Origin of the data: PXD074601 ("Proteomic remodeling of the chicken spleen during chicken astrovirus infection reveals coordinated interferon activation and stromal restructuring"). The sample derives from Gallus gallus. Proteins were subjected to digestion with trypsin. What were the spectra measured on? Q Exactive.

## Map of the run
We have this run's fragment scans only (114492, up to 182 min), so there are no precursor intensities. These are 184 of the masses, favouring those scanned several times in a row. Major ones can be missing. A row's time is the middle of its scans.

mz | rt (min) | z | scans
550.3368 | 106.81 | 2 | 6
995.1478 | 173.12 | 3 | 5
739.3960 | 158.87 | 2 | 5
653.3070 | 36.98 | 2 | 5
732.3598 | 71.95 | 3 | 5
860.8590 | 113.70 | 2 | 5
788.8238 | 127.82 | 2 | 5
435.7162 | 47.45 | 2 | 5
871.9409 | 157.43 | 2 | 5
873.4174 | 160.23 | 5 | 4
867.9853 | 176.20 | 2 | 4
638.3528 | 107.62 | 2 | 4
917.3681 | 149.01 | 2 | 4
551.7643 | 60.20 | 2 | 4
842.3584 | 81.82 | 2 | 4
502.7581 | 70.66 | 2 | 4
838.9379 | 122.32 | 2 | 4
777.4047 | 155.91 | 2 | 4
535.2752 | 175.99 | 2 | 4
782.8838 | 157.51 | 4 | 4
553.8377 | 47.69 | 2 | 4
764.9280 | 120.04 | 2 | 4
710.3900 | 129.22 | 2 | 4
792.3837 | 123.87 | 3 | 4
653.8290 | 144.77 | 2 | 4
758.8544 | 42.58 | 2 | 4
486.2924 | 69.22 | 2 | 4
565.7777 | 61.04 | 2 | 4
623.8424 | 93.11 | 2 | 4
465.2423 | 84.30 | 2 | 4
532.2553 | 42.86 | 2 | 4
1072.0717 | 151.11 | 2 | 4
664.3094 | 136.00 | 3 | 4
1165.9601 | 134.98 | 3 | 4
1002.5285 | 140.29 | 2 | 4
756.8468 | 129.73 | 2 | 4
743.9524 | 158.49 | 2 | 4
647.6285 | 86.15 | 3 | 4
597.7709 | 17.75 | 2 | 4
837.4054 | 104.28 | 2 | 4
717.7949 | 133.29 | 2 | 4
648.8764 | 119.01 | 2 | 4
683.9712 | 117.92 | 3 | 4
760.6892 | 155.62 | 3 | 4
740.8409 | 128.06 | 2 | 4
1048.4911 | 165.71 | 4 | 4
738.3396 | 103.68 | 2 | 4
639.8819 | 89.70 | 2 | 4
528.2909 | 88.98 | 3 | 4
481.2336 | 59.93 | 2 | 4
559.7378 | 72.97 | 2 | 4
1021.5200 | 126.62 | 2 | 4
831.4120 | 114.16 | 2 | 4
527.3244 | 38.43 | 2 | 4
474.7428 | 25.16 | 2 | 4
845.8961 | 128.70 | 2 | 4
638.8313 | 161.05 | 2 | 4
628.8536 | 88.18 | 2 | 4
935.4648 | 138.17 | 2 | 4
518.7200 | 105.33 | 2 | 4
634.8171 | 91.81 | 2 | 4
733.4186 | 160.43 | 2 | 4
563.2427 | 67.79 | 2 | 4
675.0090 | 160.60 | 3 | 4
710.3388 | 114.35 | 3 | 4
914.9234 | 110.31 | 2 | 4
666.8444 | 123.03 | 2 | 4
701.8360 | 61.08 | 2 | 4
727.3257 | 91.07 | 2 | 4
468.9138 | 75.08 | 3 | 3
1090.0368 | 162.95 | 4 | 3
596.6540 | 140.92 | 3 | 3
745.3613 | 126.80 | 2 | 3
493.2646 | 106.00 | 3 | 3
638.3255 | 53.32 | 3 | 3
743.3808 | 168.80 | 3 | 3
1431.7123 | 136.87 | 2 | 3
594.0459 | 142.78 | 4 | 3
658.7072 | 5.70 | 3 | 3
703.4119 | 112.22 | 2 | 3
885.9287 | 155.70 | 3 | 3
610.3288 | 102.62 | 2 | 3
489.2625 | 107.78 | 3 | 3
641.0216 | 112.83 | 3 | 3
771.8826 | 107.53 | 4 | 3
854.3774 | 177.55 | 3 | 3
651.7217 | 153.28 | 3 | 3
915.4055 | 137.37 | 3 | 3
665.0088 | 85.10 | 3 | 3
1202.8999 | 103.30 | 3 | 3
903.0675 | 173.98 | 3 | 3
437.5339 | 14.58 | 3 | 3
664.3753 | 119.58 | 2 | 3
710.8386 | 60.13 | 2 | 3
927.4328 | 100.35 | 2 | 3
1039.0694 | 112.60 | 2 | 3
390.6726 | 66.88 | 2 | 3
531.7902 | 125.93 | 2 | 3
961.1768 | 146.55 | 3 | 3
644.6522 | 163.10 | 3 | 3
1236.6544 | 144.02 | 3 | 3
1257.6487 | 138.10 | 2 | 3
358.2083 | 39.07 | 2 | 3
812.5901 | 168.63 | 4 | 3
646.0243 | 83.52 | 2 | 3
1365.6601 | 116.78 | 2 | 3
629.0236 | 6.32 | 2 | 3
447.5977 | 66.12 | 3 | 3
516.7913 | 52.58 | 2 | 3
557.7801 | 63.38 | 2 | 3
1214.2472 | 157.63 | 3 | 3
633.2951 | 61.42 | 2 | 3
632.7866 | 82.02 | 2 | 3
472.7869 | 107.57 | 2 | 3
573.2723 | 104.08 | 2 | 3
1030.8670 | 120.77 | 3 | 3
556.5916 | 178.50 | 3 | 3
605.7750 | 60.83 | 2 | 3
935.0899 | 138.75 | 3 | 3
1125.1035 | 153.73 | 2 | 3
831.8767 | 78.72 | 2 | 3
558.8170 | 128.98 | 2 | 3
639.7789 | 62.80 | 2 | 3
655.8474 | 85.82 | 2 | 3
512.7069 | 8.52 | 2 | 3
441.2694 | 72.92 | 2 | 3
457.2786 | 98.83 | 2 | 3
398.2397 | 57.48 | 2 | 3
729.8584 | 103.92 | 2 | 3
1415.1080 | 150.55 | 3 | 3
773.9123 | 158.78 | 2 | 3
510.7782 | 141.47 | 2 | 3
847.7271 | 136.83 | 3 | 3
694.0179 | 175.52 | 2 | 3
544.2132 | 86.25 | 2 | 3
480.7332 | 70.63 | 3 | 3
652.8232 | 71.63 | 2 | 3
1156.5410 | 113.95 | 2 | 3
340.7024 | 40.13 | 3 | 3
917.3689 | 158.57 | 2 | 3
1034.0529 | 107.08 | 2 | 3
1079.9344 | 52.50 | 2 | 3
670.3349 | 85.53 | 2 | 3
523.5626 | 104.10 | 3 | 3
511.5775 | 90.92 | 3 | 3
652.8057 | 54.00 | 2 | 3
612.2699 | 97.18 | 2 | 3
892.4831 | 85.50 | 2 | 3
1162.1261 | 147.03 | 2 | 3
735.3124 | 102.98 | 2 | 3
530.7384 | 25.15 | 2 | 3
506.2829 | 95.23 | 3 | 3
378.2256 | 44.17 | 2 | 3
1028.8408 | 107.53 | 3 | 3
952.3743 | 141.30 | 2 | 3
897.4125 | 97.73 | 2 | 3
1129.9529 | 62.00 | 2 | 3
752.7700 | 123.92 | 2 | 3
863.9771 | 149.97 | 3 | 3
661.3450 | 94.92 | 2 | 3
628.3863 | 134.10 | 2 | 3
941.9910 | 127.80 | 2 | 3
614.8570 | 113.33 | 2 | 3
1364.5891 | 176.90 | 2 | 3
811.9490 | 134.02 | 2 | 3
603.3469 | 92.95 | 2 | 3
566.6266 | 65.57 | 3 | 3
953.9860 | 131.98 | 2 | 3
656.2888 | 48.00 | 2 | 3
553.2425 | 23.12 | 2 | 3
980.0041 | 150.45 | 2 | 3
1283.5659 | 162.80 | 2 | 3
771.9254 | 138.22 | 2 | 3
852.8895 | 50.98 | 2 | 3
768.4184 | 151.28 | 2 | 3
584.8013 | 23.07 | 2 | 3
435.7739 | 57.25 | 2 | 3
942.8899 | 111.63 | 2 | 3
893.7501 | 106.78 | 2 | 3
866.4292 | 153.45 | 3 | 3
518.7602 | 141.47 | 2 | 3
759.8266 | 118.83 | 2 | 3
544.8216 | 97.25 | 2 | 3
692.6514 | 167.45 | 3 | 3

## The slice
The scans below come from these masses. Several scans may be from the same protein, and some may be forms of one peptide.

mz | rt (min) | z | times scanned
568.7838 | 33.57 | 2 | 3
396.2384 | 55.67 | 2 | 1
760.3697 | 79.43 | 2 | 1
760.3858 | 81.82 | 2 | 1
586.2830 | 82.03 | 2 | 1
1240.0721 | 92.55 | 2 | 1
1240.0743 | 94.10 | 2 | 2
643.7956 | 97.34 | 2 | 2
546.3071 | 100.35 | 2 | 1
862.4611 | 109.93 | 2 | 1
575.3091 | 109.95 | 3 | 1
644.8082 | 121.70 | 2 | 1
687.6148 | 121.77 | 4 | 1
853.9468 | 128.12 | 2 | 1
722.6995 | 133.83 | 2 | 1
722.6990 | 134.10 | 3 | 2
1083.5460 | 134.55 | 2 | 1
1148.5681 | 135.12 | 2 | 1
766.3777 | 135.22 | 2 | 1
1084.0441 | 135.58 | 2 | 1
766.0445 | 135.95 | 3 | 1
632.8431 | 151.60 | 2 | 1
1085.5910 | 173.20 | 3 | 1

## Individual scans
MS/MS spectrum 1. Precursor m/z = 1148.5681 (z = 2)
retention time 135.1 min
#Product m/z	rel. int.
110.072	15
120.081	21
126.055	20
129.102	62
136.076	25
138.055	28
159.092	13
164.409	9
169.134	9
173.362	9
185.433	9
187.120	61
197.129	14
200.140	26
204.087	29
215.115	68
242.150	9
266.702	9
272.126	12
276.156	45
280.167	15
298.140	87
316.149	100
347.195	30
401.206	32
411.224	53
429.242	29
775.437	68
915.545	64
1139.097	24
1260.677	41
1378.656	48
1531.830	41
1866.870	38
Candidate: DVTIADC[+45.9877]GTIEVEKPFAIAKE isolated at M+1
P(correct): 90%
Source protein: Peptidyl-prolyl cis-trans isomerase B (PPIB, P24367)
Assignments: 120.081 is immonium F, 200.140 is int(AK), 276.156 is y2, 298.140 is b3-H2O, 316.149 is b3, 347.195 is y3, 401.206 is int(TIAD), 411.224 is b4-H2O, 429.242 is b4, 775.437 is y7, 1260.677 is y11, 1531.830 is y14, 1866.870 is y17

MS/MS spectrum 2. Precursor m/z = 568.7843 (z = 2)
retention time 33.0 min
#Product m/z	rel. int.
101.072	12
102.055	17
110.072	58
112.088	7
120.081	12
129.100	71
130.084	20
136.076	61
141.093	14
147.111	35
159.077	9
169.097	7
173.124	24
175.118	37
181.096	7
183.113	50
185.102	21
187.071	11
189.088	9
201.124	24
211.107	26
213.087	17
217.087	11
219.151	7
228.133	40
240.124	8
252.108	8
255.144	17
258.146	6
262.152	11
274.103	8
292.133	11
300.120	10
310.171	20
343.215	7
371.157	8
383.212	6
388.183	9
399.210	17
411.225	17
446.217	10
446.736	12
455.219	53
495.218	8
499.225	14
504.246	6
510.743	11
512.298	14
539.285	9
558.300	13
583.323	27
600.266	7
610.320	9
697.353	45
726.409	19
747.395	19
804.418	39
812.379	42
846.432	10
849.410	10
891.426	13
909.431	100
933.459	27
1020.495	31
Candidate: INPDSAQTYK
P(correct): 99%
Source protein: Hsc70-interacting protein (ST13, Q5ZLF0)
Assignments: 101.072 is immonium Q, 130.084 is y1-NH3, 136.076 is immonium Y, 147.111 is y1, 211.107 is b2-NH3, 228.133 is b2, 274.103 is int(DSA), 300.120 is int(PDS), 310.171 is y2, 371.157 is int(PDSA), 388.183 is int(SAQT), 411.225 is y3, 446.217 is y8-H2O 2+, 455.219 is y8 2+, 539.285 is y4, 600.266 is int(PDSAQT), 610.320 is y5, 697.353 is y6, 812.379 is y7, 891.426 is y8-H2O, 909.431 is y8

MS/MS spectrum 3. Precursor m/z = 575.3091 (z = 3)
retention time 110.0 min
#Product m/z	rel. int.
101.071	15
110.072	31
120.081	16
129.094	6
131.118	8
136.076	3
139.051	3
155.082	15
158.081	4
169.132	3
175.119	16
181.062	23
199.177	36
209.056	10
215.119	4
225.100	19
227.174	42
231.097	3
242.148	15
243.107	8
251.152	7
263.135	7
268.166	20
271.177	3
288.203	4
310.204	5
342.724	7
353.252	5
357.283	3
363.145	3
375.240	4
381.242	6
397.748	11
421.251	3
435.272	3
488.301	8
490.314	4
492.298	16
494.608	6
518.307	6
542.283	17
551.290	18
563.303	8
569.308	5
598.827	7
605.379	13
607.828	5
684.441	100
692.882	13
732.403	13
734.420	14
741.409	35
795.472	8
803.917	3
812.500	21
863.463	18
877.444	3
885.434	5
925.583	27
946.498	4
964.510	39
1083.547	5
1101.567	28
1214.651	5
Candidate: QNPGLLHTEELGFLR
P(correct): 99%
Source protein: Hsc70-interacting protein (ST13, Q5ZLF0)
Assignments: 101.071 is a1, 110.072 is immonium H, 120.081 is immonium F, 155.082 is int(PG), 175.119 is y1, 225.100 is b2-H2O, 227.174 is int(LL), 231.097 is int(TE), 243.107 is b2, 251.152 is int(LH), 268.166 is int(PGL), 271.177 is y2-NH3, 288.203 is y2, 435.272 is y3, 492.298 is y4, 494.608 is y13 3+, 518.307 is int(PGLLH), 542.283 is y9-H2O 2+, 551.290 is y9 2+, 569.308 is prec-H2O 3+, 598.827 is y10-H2O 2+, 605.379 is y5, 607.828 is y10 2+, 692.882 is y12 2+, 732.403 is y13-H2O 2+, 734.420 is y6, 741.409 is y13 2+, 863.463 is y7, 946.498 is y8-H2O, 964.510 is y8, 1101.567 is y9, 1214.651 is y10

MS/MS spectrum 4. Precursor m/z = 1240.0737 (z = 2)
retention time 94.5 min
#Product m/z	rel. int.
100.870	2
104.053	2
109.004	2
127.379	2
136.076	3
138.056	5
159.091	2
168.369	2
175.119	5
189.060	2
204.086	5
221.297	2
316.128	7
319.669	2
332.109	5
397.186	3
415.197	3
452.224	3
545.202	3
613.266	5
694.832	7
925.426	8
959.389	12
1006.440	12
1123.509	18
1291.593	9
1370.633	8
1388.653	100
Candidate: EWVESMGGTIPPAPASTSTDETSK isolated at M+1
P(correct): 60%
Source protein: Hsc70-interacting protein (ST13, Q5ZLF0), if the peptide is right
Assignments: 104.053 is immonium M, 159.091 is immonium W, 316.128 is b2, 397.186 is b3-H2O, 415.197 is b3, 613.266 is b5-H2O, 694.832 is y14 2+, 959.389 is b9-H2O, 1123.509 is y11, 1291.593 is y13, 1370.633 is y14-H2O, 1388.653 is y14

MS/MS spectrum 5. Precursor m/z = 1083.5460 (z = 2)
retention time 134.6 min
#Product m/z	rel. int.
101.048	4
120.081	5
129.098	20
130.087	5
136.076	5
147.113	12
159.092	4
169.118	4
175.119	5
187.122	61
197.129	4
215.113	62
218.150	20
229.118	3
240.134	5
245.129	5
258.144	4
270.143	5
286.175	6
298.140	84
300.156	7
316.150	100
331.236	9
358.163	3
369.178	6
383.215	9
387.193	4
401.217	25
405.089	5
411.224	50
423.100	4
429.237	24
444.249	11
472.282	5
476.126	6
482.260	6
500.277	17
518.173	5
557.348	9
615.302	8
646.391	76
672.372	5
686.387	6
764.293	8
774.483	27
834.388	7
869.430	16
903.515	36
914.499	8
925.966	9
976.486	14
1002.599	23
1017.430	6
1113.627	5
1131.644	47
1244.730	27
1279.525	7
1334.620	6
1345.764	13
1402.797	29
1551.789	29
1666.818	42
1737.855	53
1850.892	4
Candidate: DVTIADC[+45.9877]GTIEVEKPFAIAK
P(correct): 99%
Source protein: Peptidyl-prolyl cis-trans isomerase B (PPIB, P24367)
Assignments: 120.081 is immonium F, 130.087 is y1-NH3, 147.113 is y1, 218.150 is y2, 229.118 is int(EV), 240.134 is int(EK-H2O), 245.129 is int(PF), 258.144 is int(EK), 286.175 is int(TIA), 298.140 is b3-H2O, 300.156 is int(IAD), 316.150 is b3, 331.236 is y3, 358.163 is int(EVE), 411.224 is b4-H2O, 423.100 is int(DC[+45.9877]GT), 429.237 is b4, 482.260 is b5-H2O, 500.277 is b5, 615.302 is b6, 646.391 is y6, 764.293 is b7, 774.483 is y7, 869.430 is y16 2+, 903.515 is y8, 925.966 is y17 2+, 976.486 is y18 2+, 1002.599 is y9, 1017.430 is b10-H2O, 1113.627 is y10-H2O, 1131.644 is y10, 1244.730 is y11, 1345.764 is y12, 1402.797 is y13, 1551.789 is y14, 1666.818 is y15, 1737.855 is y16

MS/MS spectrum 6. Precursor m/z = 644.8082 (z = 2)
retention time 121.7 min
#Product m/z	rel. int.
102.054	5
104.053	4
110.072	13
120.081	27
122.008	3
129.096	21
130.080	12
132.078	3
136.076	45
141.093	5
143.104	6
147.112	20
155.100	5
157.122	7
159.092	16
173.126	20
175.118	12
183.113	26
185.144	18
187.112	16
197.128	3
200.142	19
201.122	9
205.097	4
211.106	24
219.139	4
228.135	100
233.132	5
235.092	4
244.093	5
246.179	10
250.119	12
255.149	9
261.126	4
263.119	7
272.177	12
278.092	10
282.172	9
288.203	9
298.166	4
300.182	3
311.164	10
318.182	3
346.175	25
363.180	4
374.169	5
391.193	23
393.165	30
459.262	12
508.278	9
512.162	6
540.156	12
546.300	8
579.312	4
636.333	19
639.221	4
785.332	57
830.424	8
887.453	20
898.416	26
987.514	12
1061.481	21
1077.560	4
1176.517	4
Candidate: LNYLC[+45.9877]GADFVK
P(correct): 99%
Source protein: Phosphoacetylglucosamine mutase (PGM3, A0A8V0X823)
Assignments: 120.081 is immonium F, 136.076 is immonium Y, 147.112 is y1, 200.142 is a2, 211.106 is b2-NH3, 228.135 is b2, 244.093 is int(GAD), 246.179 is y2, 374.169 is b3-NH3, 391.193 is b3, 393.165 is y7 2+, 508.278 is y4, 579.312 is y5, 636.333 is y6, 785.332 is y7, 898.416 is y8, 1061.481 is y9

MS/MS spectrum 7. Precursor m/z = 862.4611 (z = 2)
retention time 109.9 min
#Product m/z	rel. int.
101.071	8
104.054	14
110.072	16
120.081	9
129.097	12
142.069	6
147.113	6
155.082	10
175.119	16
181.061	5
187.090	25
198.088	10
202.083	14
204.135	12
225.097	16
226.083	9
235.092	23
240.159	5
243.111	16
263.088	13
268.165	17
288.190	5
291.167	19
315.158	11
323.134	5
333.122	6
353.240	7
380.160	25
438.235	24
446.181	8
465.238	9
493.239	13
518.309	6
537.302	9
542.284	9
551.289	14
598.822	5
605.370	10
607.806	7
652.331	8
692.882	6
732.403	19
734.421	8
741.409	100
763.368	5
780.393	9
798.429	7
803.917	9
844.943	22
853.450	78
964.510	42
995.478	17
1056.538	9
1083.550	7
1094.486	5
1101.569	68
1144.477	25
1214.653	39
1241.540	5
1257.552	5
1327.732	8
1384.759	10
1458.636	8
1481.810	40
The same neutral mass as scan 3, in a different charge state and at about the same time. Recurring here: scan 3's y1, y6, y8, y9, y9 2+, y10, y12 2+ and y13 2+.
Candidate: QNPGLLHTEELGFLR
P(correct): 99%
Source protein: Hsc70-interacting protein (ST13, Q5ZLF0)
Assignments: 101.071 is a1, 110.072 is immonium H, 120.081 is immonium F, 155.082 is int(PG), 175.119 is y1, 225.097 is b2-H2O, 226.083 is b2-NH3, 243.111 is b2, 268.165 is int(PGL), 323.134 is b3-NH3, 380.160 is b4-NH3, 493.239 is b5-NH3, 518.309 is int(PGLLH), 542.284 is y9-H2O 2+, 551.289 is y9 2+, 598.822 is y10-H2O 2+, 607.806 is b11-H2O 2+, 692.882 is y12 2+, 732.403 is y13-H2O 2+, 734.421 is y6, 741.409 is y13 2+, 798.429 is y14 2+, 853.450 is prec-H2O 2+, 964.510 is y8, 1083.550 is y9-H2O, 1101.569 is y9, 1214.653 is y10, 1327.732 is y11, 1384.759 is y12, 1481.810 is y13
Likely also present: MMSNLC[+45.9877]SQQDVFSGK, charge 2, m/z 860.86; its peaks: 147.113 is y1, 204.135 is y2, 263.088 is b2, 291.167 is y3, 438.235 is y4, 537.302 is y5, 652.331 is y6, 780.393 is y7, 995.478 is y9, 1144.477 is y10, 1257.552 is y11, 1458.636 is y13

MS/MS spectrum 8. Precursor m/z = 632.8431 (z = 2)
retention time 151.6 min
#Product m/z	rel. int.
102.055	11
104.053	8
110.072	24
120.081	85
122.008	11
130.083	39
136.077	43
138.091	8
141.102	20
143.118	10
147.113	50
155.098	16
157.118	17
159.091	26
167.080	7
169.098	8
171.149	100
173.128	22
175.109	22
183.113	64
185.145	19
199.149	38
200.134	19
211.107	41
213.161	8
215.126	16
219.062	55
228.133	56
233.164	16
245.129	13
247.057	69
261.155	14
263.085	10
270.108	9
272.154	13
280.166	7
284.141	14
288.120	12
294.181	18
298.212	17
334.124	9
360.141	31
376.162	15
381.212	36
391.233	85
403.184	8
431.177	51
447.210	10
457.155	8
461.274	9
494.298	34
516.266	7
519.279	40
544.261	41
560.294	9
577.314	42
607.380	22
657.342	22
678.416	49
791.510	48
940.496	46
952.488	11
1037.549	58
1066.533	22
Candidate: LNPC[+45.9877]LAILYAK
P(correct): 99%
Source protein: Hsc70-interacting protein (ST13, Q5ZLF0)
Assignments: 136.077 is immonium Y, 147.113 is y1, 211.107 is b2-NH3, 228.133 is b2, 298.212 is int(LAI), 334.124 is int(C[+45.9877]LA), 360.141 is int(PC[+45.9877]L), 381.212 is y3, 431.177 is int(PC[+45.9877]LA), 447.210 is int(C[+45.9877]LAI), 457.155 is b4-NH3, 461.274 is int(AILY), 494.298 is y4, 519.279 is y9 2+, 544.261 is int(PC[+45.9877]LAI), 607.380 is y5, 657.342 is int(PC[+45.9877]LAIL), 678.416 is y6, 791.510 is y7, 940.496 is y8, 1037.549 is y9

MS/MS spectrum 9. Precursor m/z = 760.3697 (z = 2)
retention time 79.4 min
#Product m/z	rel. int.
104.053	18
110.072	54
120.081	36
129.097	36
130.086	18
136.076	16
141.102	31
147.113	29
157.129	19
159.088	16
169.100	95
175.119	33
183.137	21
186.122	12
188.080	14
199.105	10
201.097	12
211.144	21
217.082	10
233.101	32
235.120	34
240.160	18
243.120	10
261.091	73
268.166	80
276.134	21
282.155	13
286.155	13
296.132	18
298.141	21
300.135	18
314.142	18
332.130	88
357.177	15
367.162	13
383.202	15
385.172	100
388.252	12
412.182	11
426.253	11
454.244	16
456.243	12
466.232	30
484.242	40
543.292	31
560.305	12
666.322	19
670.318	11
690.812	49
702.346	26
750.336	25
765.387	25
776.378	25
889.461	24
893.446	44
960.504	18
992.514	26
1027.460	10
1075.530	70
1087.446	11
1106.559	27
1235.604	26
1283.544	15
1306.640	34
Candidate: MEAIN[+0.9840]ALSEGDLQK
P(correct): 99%
Source protein: Hsc70-interacting protein (ST13, Q5ZLF0)
Assignments: 104.053 is immonium M, 130.086 is y1-NH3, 147.113 is y1, 261.091 is b2, 332.130 is b3, 357.177 is int(DLQ), 388.252 is y3, 560.305 is y5, 776.378 is y7, 889.461 is y8, 960.504 is y9, 1075.530 is y10

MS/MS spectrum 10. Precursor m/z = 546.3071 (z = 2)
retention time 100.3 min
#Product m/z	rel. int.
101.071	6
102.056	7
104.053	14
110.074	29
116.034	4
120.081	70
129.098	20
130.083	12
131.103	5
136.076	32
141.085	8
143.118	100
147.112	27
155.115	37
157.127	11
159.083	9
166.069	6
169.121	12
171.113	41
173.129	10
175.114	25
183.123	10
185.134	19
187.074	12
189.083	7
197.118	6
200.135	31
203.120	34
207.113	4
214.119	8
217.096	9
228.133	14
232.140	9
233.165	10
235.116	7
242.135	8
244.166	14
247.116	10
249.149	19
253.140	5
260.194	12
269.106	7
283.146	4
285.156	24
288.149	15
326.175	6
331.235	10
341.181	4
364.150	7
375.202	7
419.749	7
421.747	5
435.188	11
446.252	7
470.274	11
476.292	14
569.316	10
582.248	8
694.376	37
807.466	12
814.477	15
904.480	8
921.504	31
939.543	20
Candidate: AVNLFTDAIK
P(correct): 99%
Source protein: Hsc70-interacting protein (ST13, Q5ZLF0)
Assignments: 120.081 is immonium F, 143.118 is a2, 147.112 is y1, 171.113 is b2, 260.194 is y2, 285.156 is b3, 331.235 is y3, 364.150 is int(FTD), 375.202 is int(NLF), 435.188 is int(FTDA), 694.376 is y6, 807.466 is y7, 904.480 is y8-NH3, 921.504 is y8

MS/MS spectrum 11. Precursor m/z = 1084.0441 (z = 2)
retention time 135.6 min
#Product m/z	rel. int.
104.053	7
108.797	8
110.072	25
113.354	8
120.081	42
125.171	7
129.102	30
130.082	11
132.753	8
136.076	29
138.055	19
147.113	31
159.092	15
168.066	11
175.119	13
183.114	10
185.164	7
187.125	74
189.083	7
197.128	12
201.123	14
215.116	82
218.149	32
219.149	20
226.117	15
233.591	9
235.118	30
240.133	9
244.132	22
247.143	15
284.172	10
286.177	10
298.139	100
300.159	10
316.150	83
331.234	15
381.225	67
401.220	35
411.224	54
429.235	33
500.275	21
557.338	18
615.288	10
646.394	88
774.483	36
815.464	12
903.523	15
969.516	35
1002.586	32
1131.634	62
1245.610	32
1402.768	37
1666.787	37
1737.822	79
Candidate: DVTIADC[+45.9877]GTIEVEKPFAIAK isolated at M+1
P(correct): 99%
Source protein: Peptidyl-prolyl cis-trans isomerase B (PPIB, P24367)
Assignments: 120.081 is immonium F, 129.102 is y1-H2O, 147.113 is y1, 201.123 is y2-NH3, 218.149 is y2, 286.177 is int(TIA), 298.139 is b3-H2O, 316.150 is b3, 331.234 is y3, 411.224 is b4-H2O, 429.235 is b4, 500.275 is b5, 615.288 is b6, 646.394 is y6, 774.483 is y7, 903.523 is y8, 1002.586 is y9, 1131.634 is y10, 1402.768 is y13, 1666.787 is y15, 1737.822 is y16

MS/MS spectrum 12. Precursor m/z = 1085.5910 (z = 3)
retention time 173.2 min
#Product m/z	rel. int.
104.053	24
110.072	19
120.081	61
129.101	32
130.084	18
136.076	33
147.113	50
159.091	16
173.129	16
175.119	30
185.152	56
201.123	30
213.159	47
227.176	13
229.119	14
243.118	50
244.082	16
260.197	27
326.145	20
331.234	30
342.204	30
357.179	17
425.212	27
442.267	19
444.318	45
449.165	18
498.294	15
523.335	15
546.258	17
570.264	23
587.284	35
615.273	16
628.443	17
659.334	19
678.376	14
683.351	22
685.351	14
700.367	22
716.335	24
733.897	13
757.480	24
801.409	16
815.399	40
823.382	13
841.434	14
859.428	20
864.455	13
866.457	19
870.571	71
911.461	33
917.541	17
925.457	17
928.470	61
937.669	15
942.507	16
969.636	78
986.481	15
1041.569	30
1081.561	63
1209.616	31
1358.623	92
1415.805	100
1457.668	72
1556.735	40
Candidate: VLENMIDLINQTVGDAISDMLVIEAILALK
P(correct): 99%
Source protein: Phosphoacetylglucosamine mutase (PGM3, A0A8V0X823)
Assignments: 104.053 is immonium M, 129.101 is y1-H2O, 130.084 is y1-NH3, 147.113 is y1, 173.129 is int(TV-CO), 201.123 is int(TV), 213.159 is b2, 227.176 is int(LI), 229.119 is int(ID), 260.197 is y2, 331.234 is y3, 342.204 is b3, 357.179 is int(LEN), 444.318 is y4, 570.264 is b5-NH3, 587.284 is b5, 628.443 is y6, 683.351 is b6-NH3, 700.367 is b6, 757.480 is y7, 815.399 is b7, 870.571 is y8, 911.461 is b8-NH3, 928.470 is b8, 969.636 is y9, 1041.569 is b9, 1415.805 is y13

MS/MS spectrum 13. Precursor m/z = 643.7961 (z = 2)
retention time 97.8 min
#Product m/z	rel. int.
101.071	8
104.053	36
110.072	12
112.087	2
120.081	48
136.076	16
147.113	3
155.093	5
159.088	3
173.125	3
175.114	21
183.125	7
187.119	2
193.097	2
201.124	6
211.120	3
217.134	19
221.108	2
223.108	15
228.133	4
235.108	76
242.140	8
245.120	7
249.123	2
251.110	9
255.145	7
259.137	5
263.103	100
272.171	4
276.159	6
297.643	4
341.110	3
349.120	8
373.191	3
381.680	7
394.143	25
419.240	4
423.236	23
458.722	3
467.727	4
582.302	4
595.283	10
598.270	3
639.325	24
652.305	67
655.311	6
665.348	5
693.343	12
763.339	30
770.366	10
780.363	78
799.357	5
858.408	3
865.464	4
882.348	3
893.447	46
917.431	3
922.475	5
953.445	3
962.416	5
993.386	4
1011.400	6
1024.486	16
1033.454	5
Candidate: DFMIQGGDFTR
P(correct): 99%
Source protein: Peptidyl-prolyl cis-trans isomerase B (PPIB, P24367)
Assignments: 101.071 is immonium Q, 104.053 is immonium M, 112.087 is immonium R-NH3, 120.081 is immonium F, 235.108 is a2, 249.123 is int(FT), 259.137 is y2-NH3, 263.103 is b2, 373.191 is int(MIQ), 381.680 is y7-H2O 2+, 394.143 is b3, 423.236 is y3, 595.283 is y5, 652.305 is y6, 763.339 is y7-NH3, 780.363 is y7, 893.447 is y8, 1024.486 is y9

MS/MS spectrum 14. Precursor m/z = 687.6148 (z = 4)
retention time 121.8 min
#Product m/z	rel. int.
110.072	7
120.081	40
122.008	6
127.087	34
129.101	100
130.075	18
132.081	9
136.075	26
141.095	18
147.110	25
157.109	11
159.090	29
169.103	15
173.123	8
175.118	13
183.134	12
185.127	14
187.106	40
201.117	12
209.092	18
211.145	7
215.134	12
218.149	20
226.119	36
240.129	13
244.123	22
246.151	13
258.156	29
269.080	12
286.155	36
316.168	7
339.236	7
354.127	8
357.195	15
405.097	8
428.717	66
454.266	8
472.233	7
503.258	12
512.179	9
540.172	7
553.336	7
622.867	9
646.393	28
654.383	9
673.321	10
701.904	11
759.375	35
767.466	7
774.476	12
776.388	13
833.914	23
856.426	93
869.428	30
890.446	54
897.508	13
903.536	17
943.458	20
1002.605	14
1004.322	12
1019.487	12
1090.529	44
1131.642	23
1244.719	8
Relative to scan 5, this peptide measures about 581.35 Da heavier. Shared peaks include that scan's y1, y2, y6, y7, y9, y10, y11 and y16 2+. Shifted by that mass: that scan's b3 to 897.508 (b8 here).
Candidate: DKPLKDVTIADC[+45.9877]GTIEVEKPFAIAK
P(correct): 99%
Source protein: Peptidyl-prolyl cis-trans isomerase B (PPIB, P24367)
Assignments: 120.081 is immonium F, 129.101 is y1-H2O, 147.110 is y1, 218.149 is y2, 226.119 is b2-H2O, 316.168 is int(PFA), 454.266 is b4, 553.336 is int(PLKDV), 622.867 is y11 2+, 646.393 is y6, 654.383 is int(PLKDVT), 673.321 is b12 2+, 701.904 is y13 2+, 774.476 is y7, 776.388 is y14 2+, 833.914 is y15 2+, 869.428 is y16 2+, 897.508 is b8, 903.536 is y8, 1002.605 is y9, 1131.642 is y10, 1244.719 is y11

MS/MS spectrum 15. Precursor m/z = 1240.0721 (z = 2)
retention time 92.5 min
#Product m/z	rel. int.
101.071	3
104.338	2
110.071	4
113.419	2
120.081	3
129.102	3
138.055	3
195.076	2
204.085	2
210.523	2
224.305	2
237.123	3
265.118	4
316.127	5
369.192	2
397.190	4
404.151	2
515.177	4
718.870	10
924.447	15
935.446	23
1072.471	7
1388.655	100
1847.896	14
Candidate: EWVESMGGTIPPAPASTSTDETSK isolated at M+1
P(correct): 60%
Source protein: Hsc70-interacting protein (ST13, Q5ZLF0), if the peptide is right
Assignments: 129.102 is y1-H2O, 316.127 is b2, 397.190 is b3-H2O, 924.447 is y19 2+, 1072.471 is b10-H2O, 1388.655 is y14, 1847.896 is y19

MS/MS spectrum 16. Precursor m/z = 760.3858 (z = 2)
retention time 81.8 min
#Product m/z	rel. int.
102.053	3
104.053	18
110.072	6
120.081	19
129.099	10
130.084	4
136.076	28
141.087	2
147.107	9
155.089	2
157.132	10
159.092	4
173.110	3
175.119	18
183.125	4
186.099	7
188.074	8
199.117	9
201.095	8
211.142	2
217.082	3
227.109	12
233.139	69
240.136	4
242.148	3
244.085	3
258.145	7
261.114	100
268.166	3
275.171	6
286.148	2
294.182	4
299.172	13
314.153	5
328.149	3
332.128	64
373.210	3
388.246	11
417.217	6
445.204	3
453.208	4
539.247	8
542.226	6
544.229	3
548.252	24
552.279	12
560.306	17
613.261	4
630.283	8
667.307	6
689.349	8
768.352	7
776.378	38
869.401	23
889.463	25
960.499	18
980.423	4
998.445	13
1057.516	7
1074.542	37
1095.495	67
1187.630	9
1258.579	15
Candidate: MEAINALSEGDLQK isolated at M+1
P(correct): 90%
Source protein: Hsc70-interacting protein (ST13, Q5ZLF0)
Assignments: 104.053 is immonium M, 130.084 is y1-NH3, 258.145 is y2-NH3, 275.171 is y2, 299.172 is int(AIN), 332.128 is b3, 542.226 is b5-NH3, 560.306 is y5, 613.261 is b6-NH3, 689.349 is y6, 776.378 is y7, 889.463 is y8, 960.499 is y9, 1057.516 is y10-NH3, 1074.542 is y10, 1187.630 is y11

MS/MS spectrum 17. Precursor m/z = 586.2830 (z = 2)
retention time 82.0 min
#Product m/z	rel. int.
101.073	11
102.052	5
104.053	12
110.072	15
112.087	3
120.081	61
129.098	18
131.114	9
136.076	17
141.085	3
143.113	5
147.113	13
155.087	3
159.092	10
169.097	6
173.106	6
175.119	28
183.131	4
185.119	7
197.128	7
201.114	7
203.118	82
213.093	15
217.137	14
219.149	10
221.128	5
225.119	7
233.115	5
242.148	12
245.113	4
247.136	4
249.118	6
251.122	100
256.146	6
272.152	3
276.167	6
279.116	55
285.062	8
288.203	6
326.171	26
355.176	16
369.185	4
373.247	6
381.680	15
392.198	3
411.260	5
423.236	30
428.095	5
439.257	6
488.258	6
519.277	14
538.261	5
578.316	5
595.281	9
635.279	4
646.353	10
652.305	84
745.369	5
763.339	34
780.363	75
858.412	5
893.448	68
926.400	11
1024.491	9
Against scan 13, this peptide measures about 115.03 Da lighter. Shared peaks include that scan's y3, y5, y6, y7, y8 and y9. Moved by the same mass: that scan's b3 to 279.116 (b2 here).
Candidate: FMIQGGDFTR
P(correct): 99%
Source protein: Peptidyl-prolyl cis-trans isomerase B (PPIB, P24367)
Assignments: 104.053 is immonium M, 112.087 is immonium R-NH3, 120.081 is immonium F, 175.119 is y1, 242.148 is int(IQ), 251.122 is a2, 276.167 is y2, 279.116 is b2, 381.680 is y7-H2O 2+, 392.198 is b3, 423.236 is y3, 538.261 is y4, 595.281 is y5, 635.279 is y6-NH3, 652.305 is y6, 763.339 is y7-NH3, 780.363 is y7, 893.448 is y8, 1024.491 is y9

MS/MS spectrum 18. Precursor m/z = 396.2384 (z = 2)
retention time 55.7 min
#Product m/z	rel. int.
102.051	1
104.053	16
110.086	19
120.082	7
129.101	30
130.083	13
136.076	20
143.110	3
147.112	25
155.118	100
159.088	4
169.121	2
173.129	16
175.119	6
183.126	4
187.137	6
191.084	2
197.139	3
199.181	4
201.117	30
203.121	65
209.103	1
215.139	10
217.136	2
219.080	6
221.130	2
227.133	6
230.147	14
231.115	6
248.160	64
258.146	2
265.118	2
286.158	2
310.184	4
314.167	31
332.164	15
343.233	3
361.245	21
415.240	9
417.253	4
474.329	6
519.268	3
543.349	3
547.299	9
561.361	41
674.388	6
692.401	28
Candidate: VMSLITK
P(correct): 99%
Source protein: Hsc70-interacting protein (ST13, Q5ZLF0)
Assignments: 104.053 is immonium M, 129.101 is y1-H2O, 147.112 is y1, 191.084 is int(MS-CO), 203.121 is a2, 215.139 is int(IT), 219.080 is int(MS), 230.147 is y2-H2O, 231.115 is b2, 248.160 is y2, 332.164 is int(MSL), 343.233 is y3-H2O, 361.245 is y3, 474.329 is y4, 543.349 is y5-H2O, 561.361 is y5, 674.388 is y6-H2O, 692.401 is y6

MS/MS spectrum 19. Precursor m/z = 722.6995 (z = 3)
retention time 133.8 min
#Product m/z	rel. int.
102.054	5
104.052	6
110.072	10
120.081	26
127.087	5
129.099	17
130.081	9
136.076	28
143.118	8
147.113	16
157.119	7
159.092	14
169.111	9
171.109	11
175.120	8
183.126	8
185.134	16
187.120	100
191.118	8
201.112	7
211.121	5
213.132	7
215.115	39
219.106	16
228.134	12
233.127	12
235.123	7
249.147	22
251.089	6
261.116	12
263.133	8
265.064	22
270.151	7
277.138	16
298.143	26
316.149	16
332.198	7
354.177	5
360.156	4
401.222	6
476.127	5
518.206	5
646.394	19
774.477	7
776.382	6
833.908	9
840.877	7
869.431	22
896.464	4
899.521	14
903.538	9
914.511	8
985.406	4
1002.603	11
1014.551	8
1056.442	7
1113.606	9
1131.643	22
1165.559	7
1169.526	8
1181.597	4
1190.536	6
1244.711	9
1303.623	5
Same neutral mass as scan 5, at another charge. The peaks in common include that scan's b3, y1, y6, y7, y9, y10, y11 and y16 2+.
Candidate: DVTIADC[+45.9877]GTIEVEKPFAIAK
P(correct): 99%
Source protein: Peptidyl-prolyl cis-trans isomerase B (PPIB, P24367)
Assignments: 102.054 is immonium E, 120.081 is immonium F, 147.113 is y1, 298.143 is b3-H2O, 316.149 is b3, 332.198 is int(FAI), 646.394 is y6, 774.477 is y7, 833.908 is y15 2+, 869.431 is y16 2+, 903.538 is y8, 1002.603 is y9, 1131.643 is y10, 1244.711 is y11

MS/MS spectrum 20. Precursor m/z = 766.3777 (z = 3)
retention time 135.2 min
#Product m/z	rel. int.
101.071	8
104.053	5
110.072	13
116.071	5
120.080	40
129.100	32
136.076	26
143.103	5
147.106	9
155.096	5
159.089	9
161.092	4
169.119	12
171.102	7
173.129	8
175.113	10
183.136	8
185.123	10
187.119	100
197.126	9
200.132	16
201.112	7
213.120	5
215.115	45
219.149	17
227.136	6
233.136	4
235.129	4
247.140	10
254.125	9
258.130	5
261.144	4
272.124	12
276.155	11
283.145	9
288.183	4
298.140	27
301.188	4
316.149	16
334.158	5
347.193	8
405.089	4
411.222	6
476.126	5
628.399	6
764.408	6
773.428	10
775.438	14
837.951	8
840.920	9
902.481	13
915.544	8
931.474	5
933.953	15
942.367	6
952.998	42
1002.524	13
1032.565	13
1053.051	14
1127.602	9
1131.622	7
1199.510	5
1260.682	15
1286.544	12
Candidate: DVTIADC[+45.9877]GTIEVEKPFAIAKE isolated at M+2
P(correct): 90%
Source protein: Peptidyl-prolyl cis-trans isomerase B (PPIB, P24367)
Assignments: 120.080 is immonium F, 276.155 is y2, 298.140 is b3-H2O, 316.149 is b3, 347.193 is y3, 411.222 is b4-H2O, 775.438 is y7, 840.920 is y15 2+, 933.953 is y17 2+, 1032.565 is y9, 1131.622 is y10, 1260.682 is y11

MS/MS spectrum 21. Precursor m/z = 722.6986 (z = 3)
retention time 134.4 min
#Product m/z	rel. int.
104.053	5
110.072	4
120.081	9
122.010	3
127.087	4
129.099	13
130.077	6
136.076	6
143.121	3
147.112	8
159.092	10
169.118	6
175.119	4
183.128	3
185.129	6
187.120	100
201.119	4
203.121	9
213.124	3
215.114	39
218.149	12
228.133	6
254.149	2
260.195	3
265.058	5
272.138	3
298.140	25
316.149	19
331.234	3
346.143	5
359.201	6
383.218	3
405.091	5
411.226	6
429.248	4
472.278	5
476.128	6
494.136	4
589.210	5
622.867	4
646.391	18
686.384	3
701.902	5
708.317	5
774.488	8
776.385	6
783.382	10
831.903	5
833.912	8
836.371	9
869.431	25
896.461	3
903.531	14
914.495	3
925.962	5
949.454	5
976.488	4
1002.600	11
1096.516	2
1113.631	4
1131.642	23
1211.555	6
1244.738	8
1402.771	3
The same precursor as scan 19. The peaks in common include that scan's y6, y7, y8, y9, y10, y11, y15 2+ and y16 2+.
Candidate: DVTIADC[+45.9877]GTIEVEKPFAIAK
P(correct): 99%
Source protein: Peptidyl-prolyl cis-trans isomerase B (PPIB, P24367)
Assignments: 120.081 is immonium F, 147.112 is y1, 185.129 is int(IA), 218.149 is y2, 298.140 is b3-H2O, 316.149 is b3, 331.234 is y3, 411.226 is b4-H2O, 429.248 is int(PFAI), 622.867 is y11 2+, 646.391 is y6, 701.902 is y13 2+, 774.488 is y7, 833.912 is y15 2+, 869.431 is y16 2+, 903.531 is y8, 925.962 is y17 2+, 976.488 is y18 2+, 1002.600 is y9, 1113.631 is y10-H2O, 1131.642 is y10, 1244.738 is y11, 1402.771 is y13

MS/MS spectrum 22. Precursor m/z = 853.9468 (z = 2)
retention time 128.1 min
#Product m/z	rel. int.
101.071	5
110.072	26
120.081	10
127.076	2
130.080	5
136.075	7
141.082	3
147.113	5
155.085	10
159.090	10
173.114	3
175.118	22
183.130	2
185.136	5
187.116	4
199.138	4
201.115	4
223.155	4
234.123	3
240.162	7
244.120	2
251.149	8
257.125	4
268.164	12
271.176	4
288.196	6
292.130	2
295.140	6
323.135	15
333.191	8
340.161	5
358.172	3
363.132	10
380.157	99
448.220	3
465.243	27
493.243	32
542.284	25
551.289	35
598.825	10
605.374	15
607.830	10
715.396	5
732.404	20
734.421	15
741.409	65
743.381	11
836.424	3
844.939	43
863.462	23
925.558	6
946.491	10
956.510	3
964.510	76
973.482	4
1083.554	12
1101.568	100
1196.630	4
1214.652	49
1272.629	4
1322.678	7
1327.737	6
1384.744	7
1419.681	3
Compared with scan 3, the neutral mass is about 17.03 Da lighter. Recurring here: that scan's y6, y7, y8, y9, y9 2+, y10, y10 2+ and y13 2+.
Candidate: [-17.0265]-QNPGLLHTEELGFLR
P(correct): 99%
Source protein: Hsc70-interacting protein (ST13, Q5ZLF0)
Assignments: 101.071 is immonium Q, 110.072 is immonium H, 120.081 is immonium F, 175.118 is y1, 223.155 is int(LH-CO), 251.149 is int(LH), 268.164 is int(PGL), 271.176 is y2-NH3, 295.140 is a3, 323.135 is b3, 363.132 is b4-NH3, 380.157 is b4, 465.243 is a5, 493.243 is b5, 542.284 is y9-H2O 2+, 551.289 is y9 2+, 598.825 is y10-H2O 2+, 605.374 is y5, 607.830 is y10 2+, 732.404 is y13-H2O 2+, 734.421 is y6, 741.409 is y13 2+, 743.381 is b7, 844.939 is prec-H2O 2+, 863.462 is y7, 946.491 is y8-H2O, 964.510 is y8, 973.482 is b9, 1083.554 is y9-H2O, 1101.568 is y9, 1196.630 is y10-H2O, 1214.652 is y10, 1272.629 is b12, 1327.737 is y11, 1384.744 is y12, 1419.681 is b13

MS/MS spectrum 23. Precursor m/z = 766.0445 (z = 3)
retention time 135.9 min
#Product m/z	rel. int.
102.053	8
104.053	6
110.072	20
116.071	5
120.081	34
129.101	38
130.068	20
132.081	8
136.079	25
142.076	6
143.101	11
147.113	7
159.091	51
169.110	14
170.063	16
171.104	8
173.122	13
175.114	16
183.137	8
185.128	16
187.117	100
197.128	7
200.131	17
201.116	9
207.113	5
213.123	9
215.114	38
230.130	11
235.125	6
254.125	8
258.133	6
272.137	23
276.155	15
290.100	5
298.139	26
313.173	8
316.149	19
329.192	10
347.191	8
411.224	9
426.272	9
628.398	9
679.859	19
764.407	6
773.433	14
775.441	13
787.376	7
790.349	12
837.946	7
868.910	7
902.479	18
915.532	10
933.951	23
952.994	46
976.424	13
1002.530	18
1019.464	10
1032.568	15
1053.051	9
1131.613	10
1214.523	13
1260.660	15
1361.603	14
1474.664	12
Candidate: DVTIADC[+45.9877]GTIEVEKPFAIAKE isolated at M+1
P(correct): 90%
Source protein: Peptidyl-prolyl cis-trans isomerase B (PPIB, P24367)
Assignments: 102.053 is immonium E, 120.081 is immonium F, 130.068 is y2-NH3 2+, 276.155 is y2, 298.139 is b3-H2O, 316.149 is b3, 347.191 is y3, 411.224 is b4-H2O, 775.441 is y7, 933.951 is y17 2+, 1032.568 is y9

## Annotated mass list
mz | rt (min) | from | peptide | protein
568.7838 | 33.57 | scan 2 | INPDSAQTYK | ST13
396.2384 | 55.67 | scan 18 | VMSLITK | ST13
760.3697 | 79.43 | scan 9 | MEAIN[+0.9840]ALSEGDLQK | ST13
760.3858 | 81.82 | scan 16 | MEAINALSEGDLQK isolated at M+1 | ST13
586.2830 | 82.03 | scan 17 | FMIQGGDFTR | PPIB
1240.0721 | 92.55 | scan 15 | EWVESMGGTIPPAPASTSTDETSK isolated at M+1 (uncertain) | ST13, if the peptide is right
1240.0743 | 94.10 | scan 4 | EWVESMGGTIPPAPASTSTDETSK isolated at M+1 (uncertain) | ST13, if the peptide is right
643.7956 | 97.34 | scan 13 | DFMIQGGDFTR | PPIB
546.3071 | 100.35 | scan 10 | AVNLFTDAIK | ST13
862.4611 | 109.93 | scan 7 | QNPGLLHTEELGFLR | ST13
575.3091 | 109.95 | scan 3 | QNPGLLHTEELGFLR | ST13
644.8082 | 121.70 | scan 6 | LNYLC[+45.9877]GADFVK | PGM3
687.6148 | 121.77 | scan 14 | DKPLKDVTIADC[+45.9877]GTIEVEKPFAIAK | PPIB
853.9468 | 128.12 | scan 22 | [-17.0265]-QNPGLLHTEELGFLR | ST13
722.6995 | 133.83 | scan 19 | DVTIADC[+45.9877]GTIEVEKPFAIAK | PPIB
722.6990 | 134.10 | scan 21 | DVTIADC[+45.9877]GTIEVEKPFAIAK | PPIB
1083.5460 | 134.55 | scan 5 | DVTIADC[+45.9877]GTIEVEKPFAIAK | PPIB
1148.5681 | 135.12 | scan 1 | DVTIADC[+45.9877]GTIEVEKPFAIAKE isolated at M+1 | PPIB
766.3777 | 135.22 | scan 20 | DVTIADC[+45.9877]GTIEVEKPFAIAKE isolated at M+2 | PPIB
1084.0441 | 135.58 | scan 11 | DVTIADC[+45.9877]GTIEVEKPFAIAK isolated at M+1 | PPIB
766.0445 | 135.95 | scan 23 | DVTIADC[+45.9877]GTIEVEKPFAIAKE isolated at M+1 | PPIB
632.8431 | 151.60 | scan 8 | LNPC[+45.9877]LAILYAK | ST13
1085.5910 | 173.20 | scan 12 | VLENMIDLINQTVGDAISDMLVIEAILALK | PGM3

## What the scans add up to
- Scans 1, 5, 11, 13, 14, 17, 19, 20, 21 and 23: 5 peptides of Peptidyl-prolyl cis-trans isomerase B (PPIB, P24367). These scans cover residues 90-100 and 182-207 of its 207 residues.
- Scans 2, 3, 7, 8, 9, 10, 16, 18 and 22: 6 peptides of Hsc70-interacting protein (ST13, Q5ZLF0). These scans cover residues 18-32, 117-151, 175-184 and 346-352 of its 361 residues. Scans 4 and 15 may belong here too.
- Scans 6 and 12: 2 peptides of Phosphoacetylglucosamine mutase (PGM3, A0A8V0X823). These scans cover residues 275-285 and 435-464 of its 572 residues.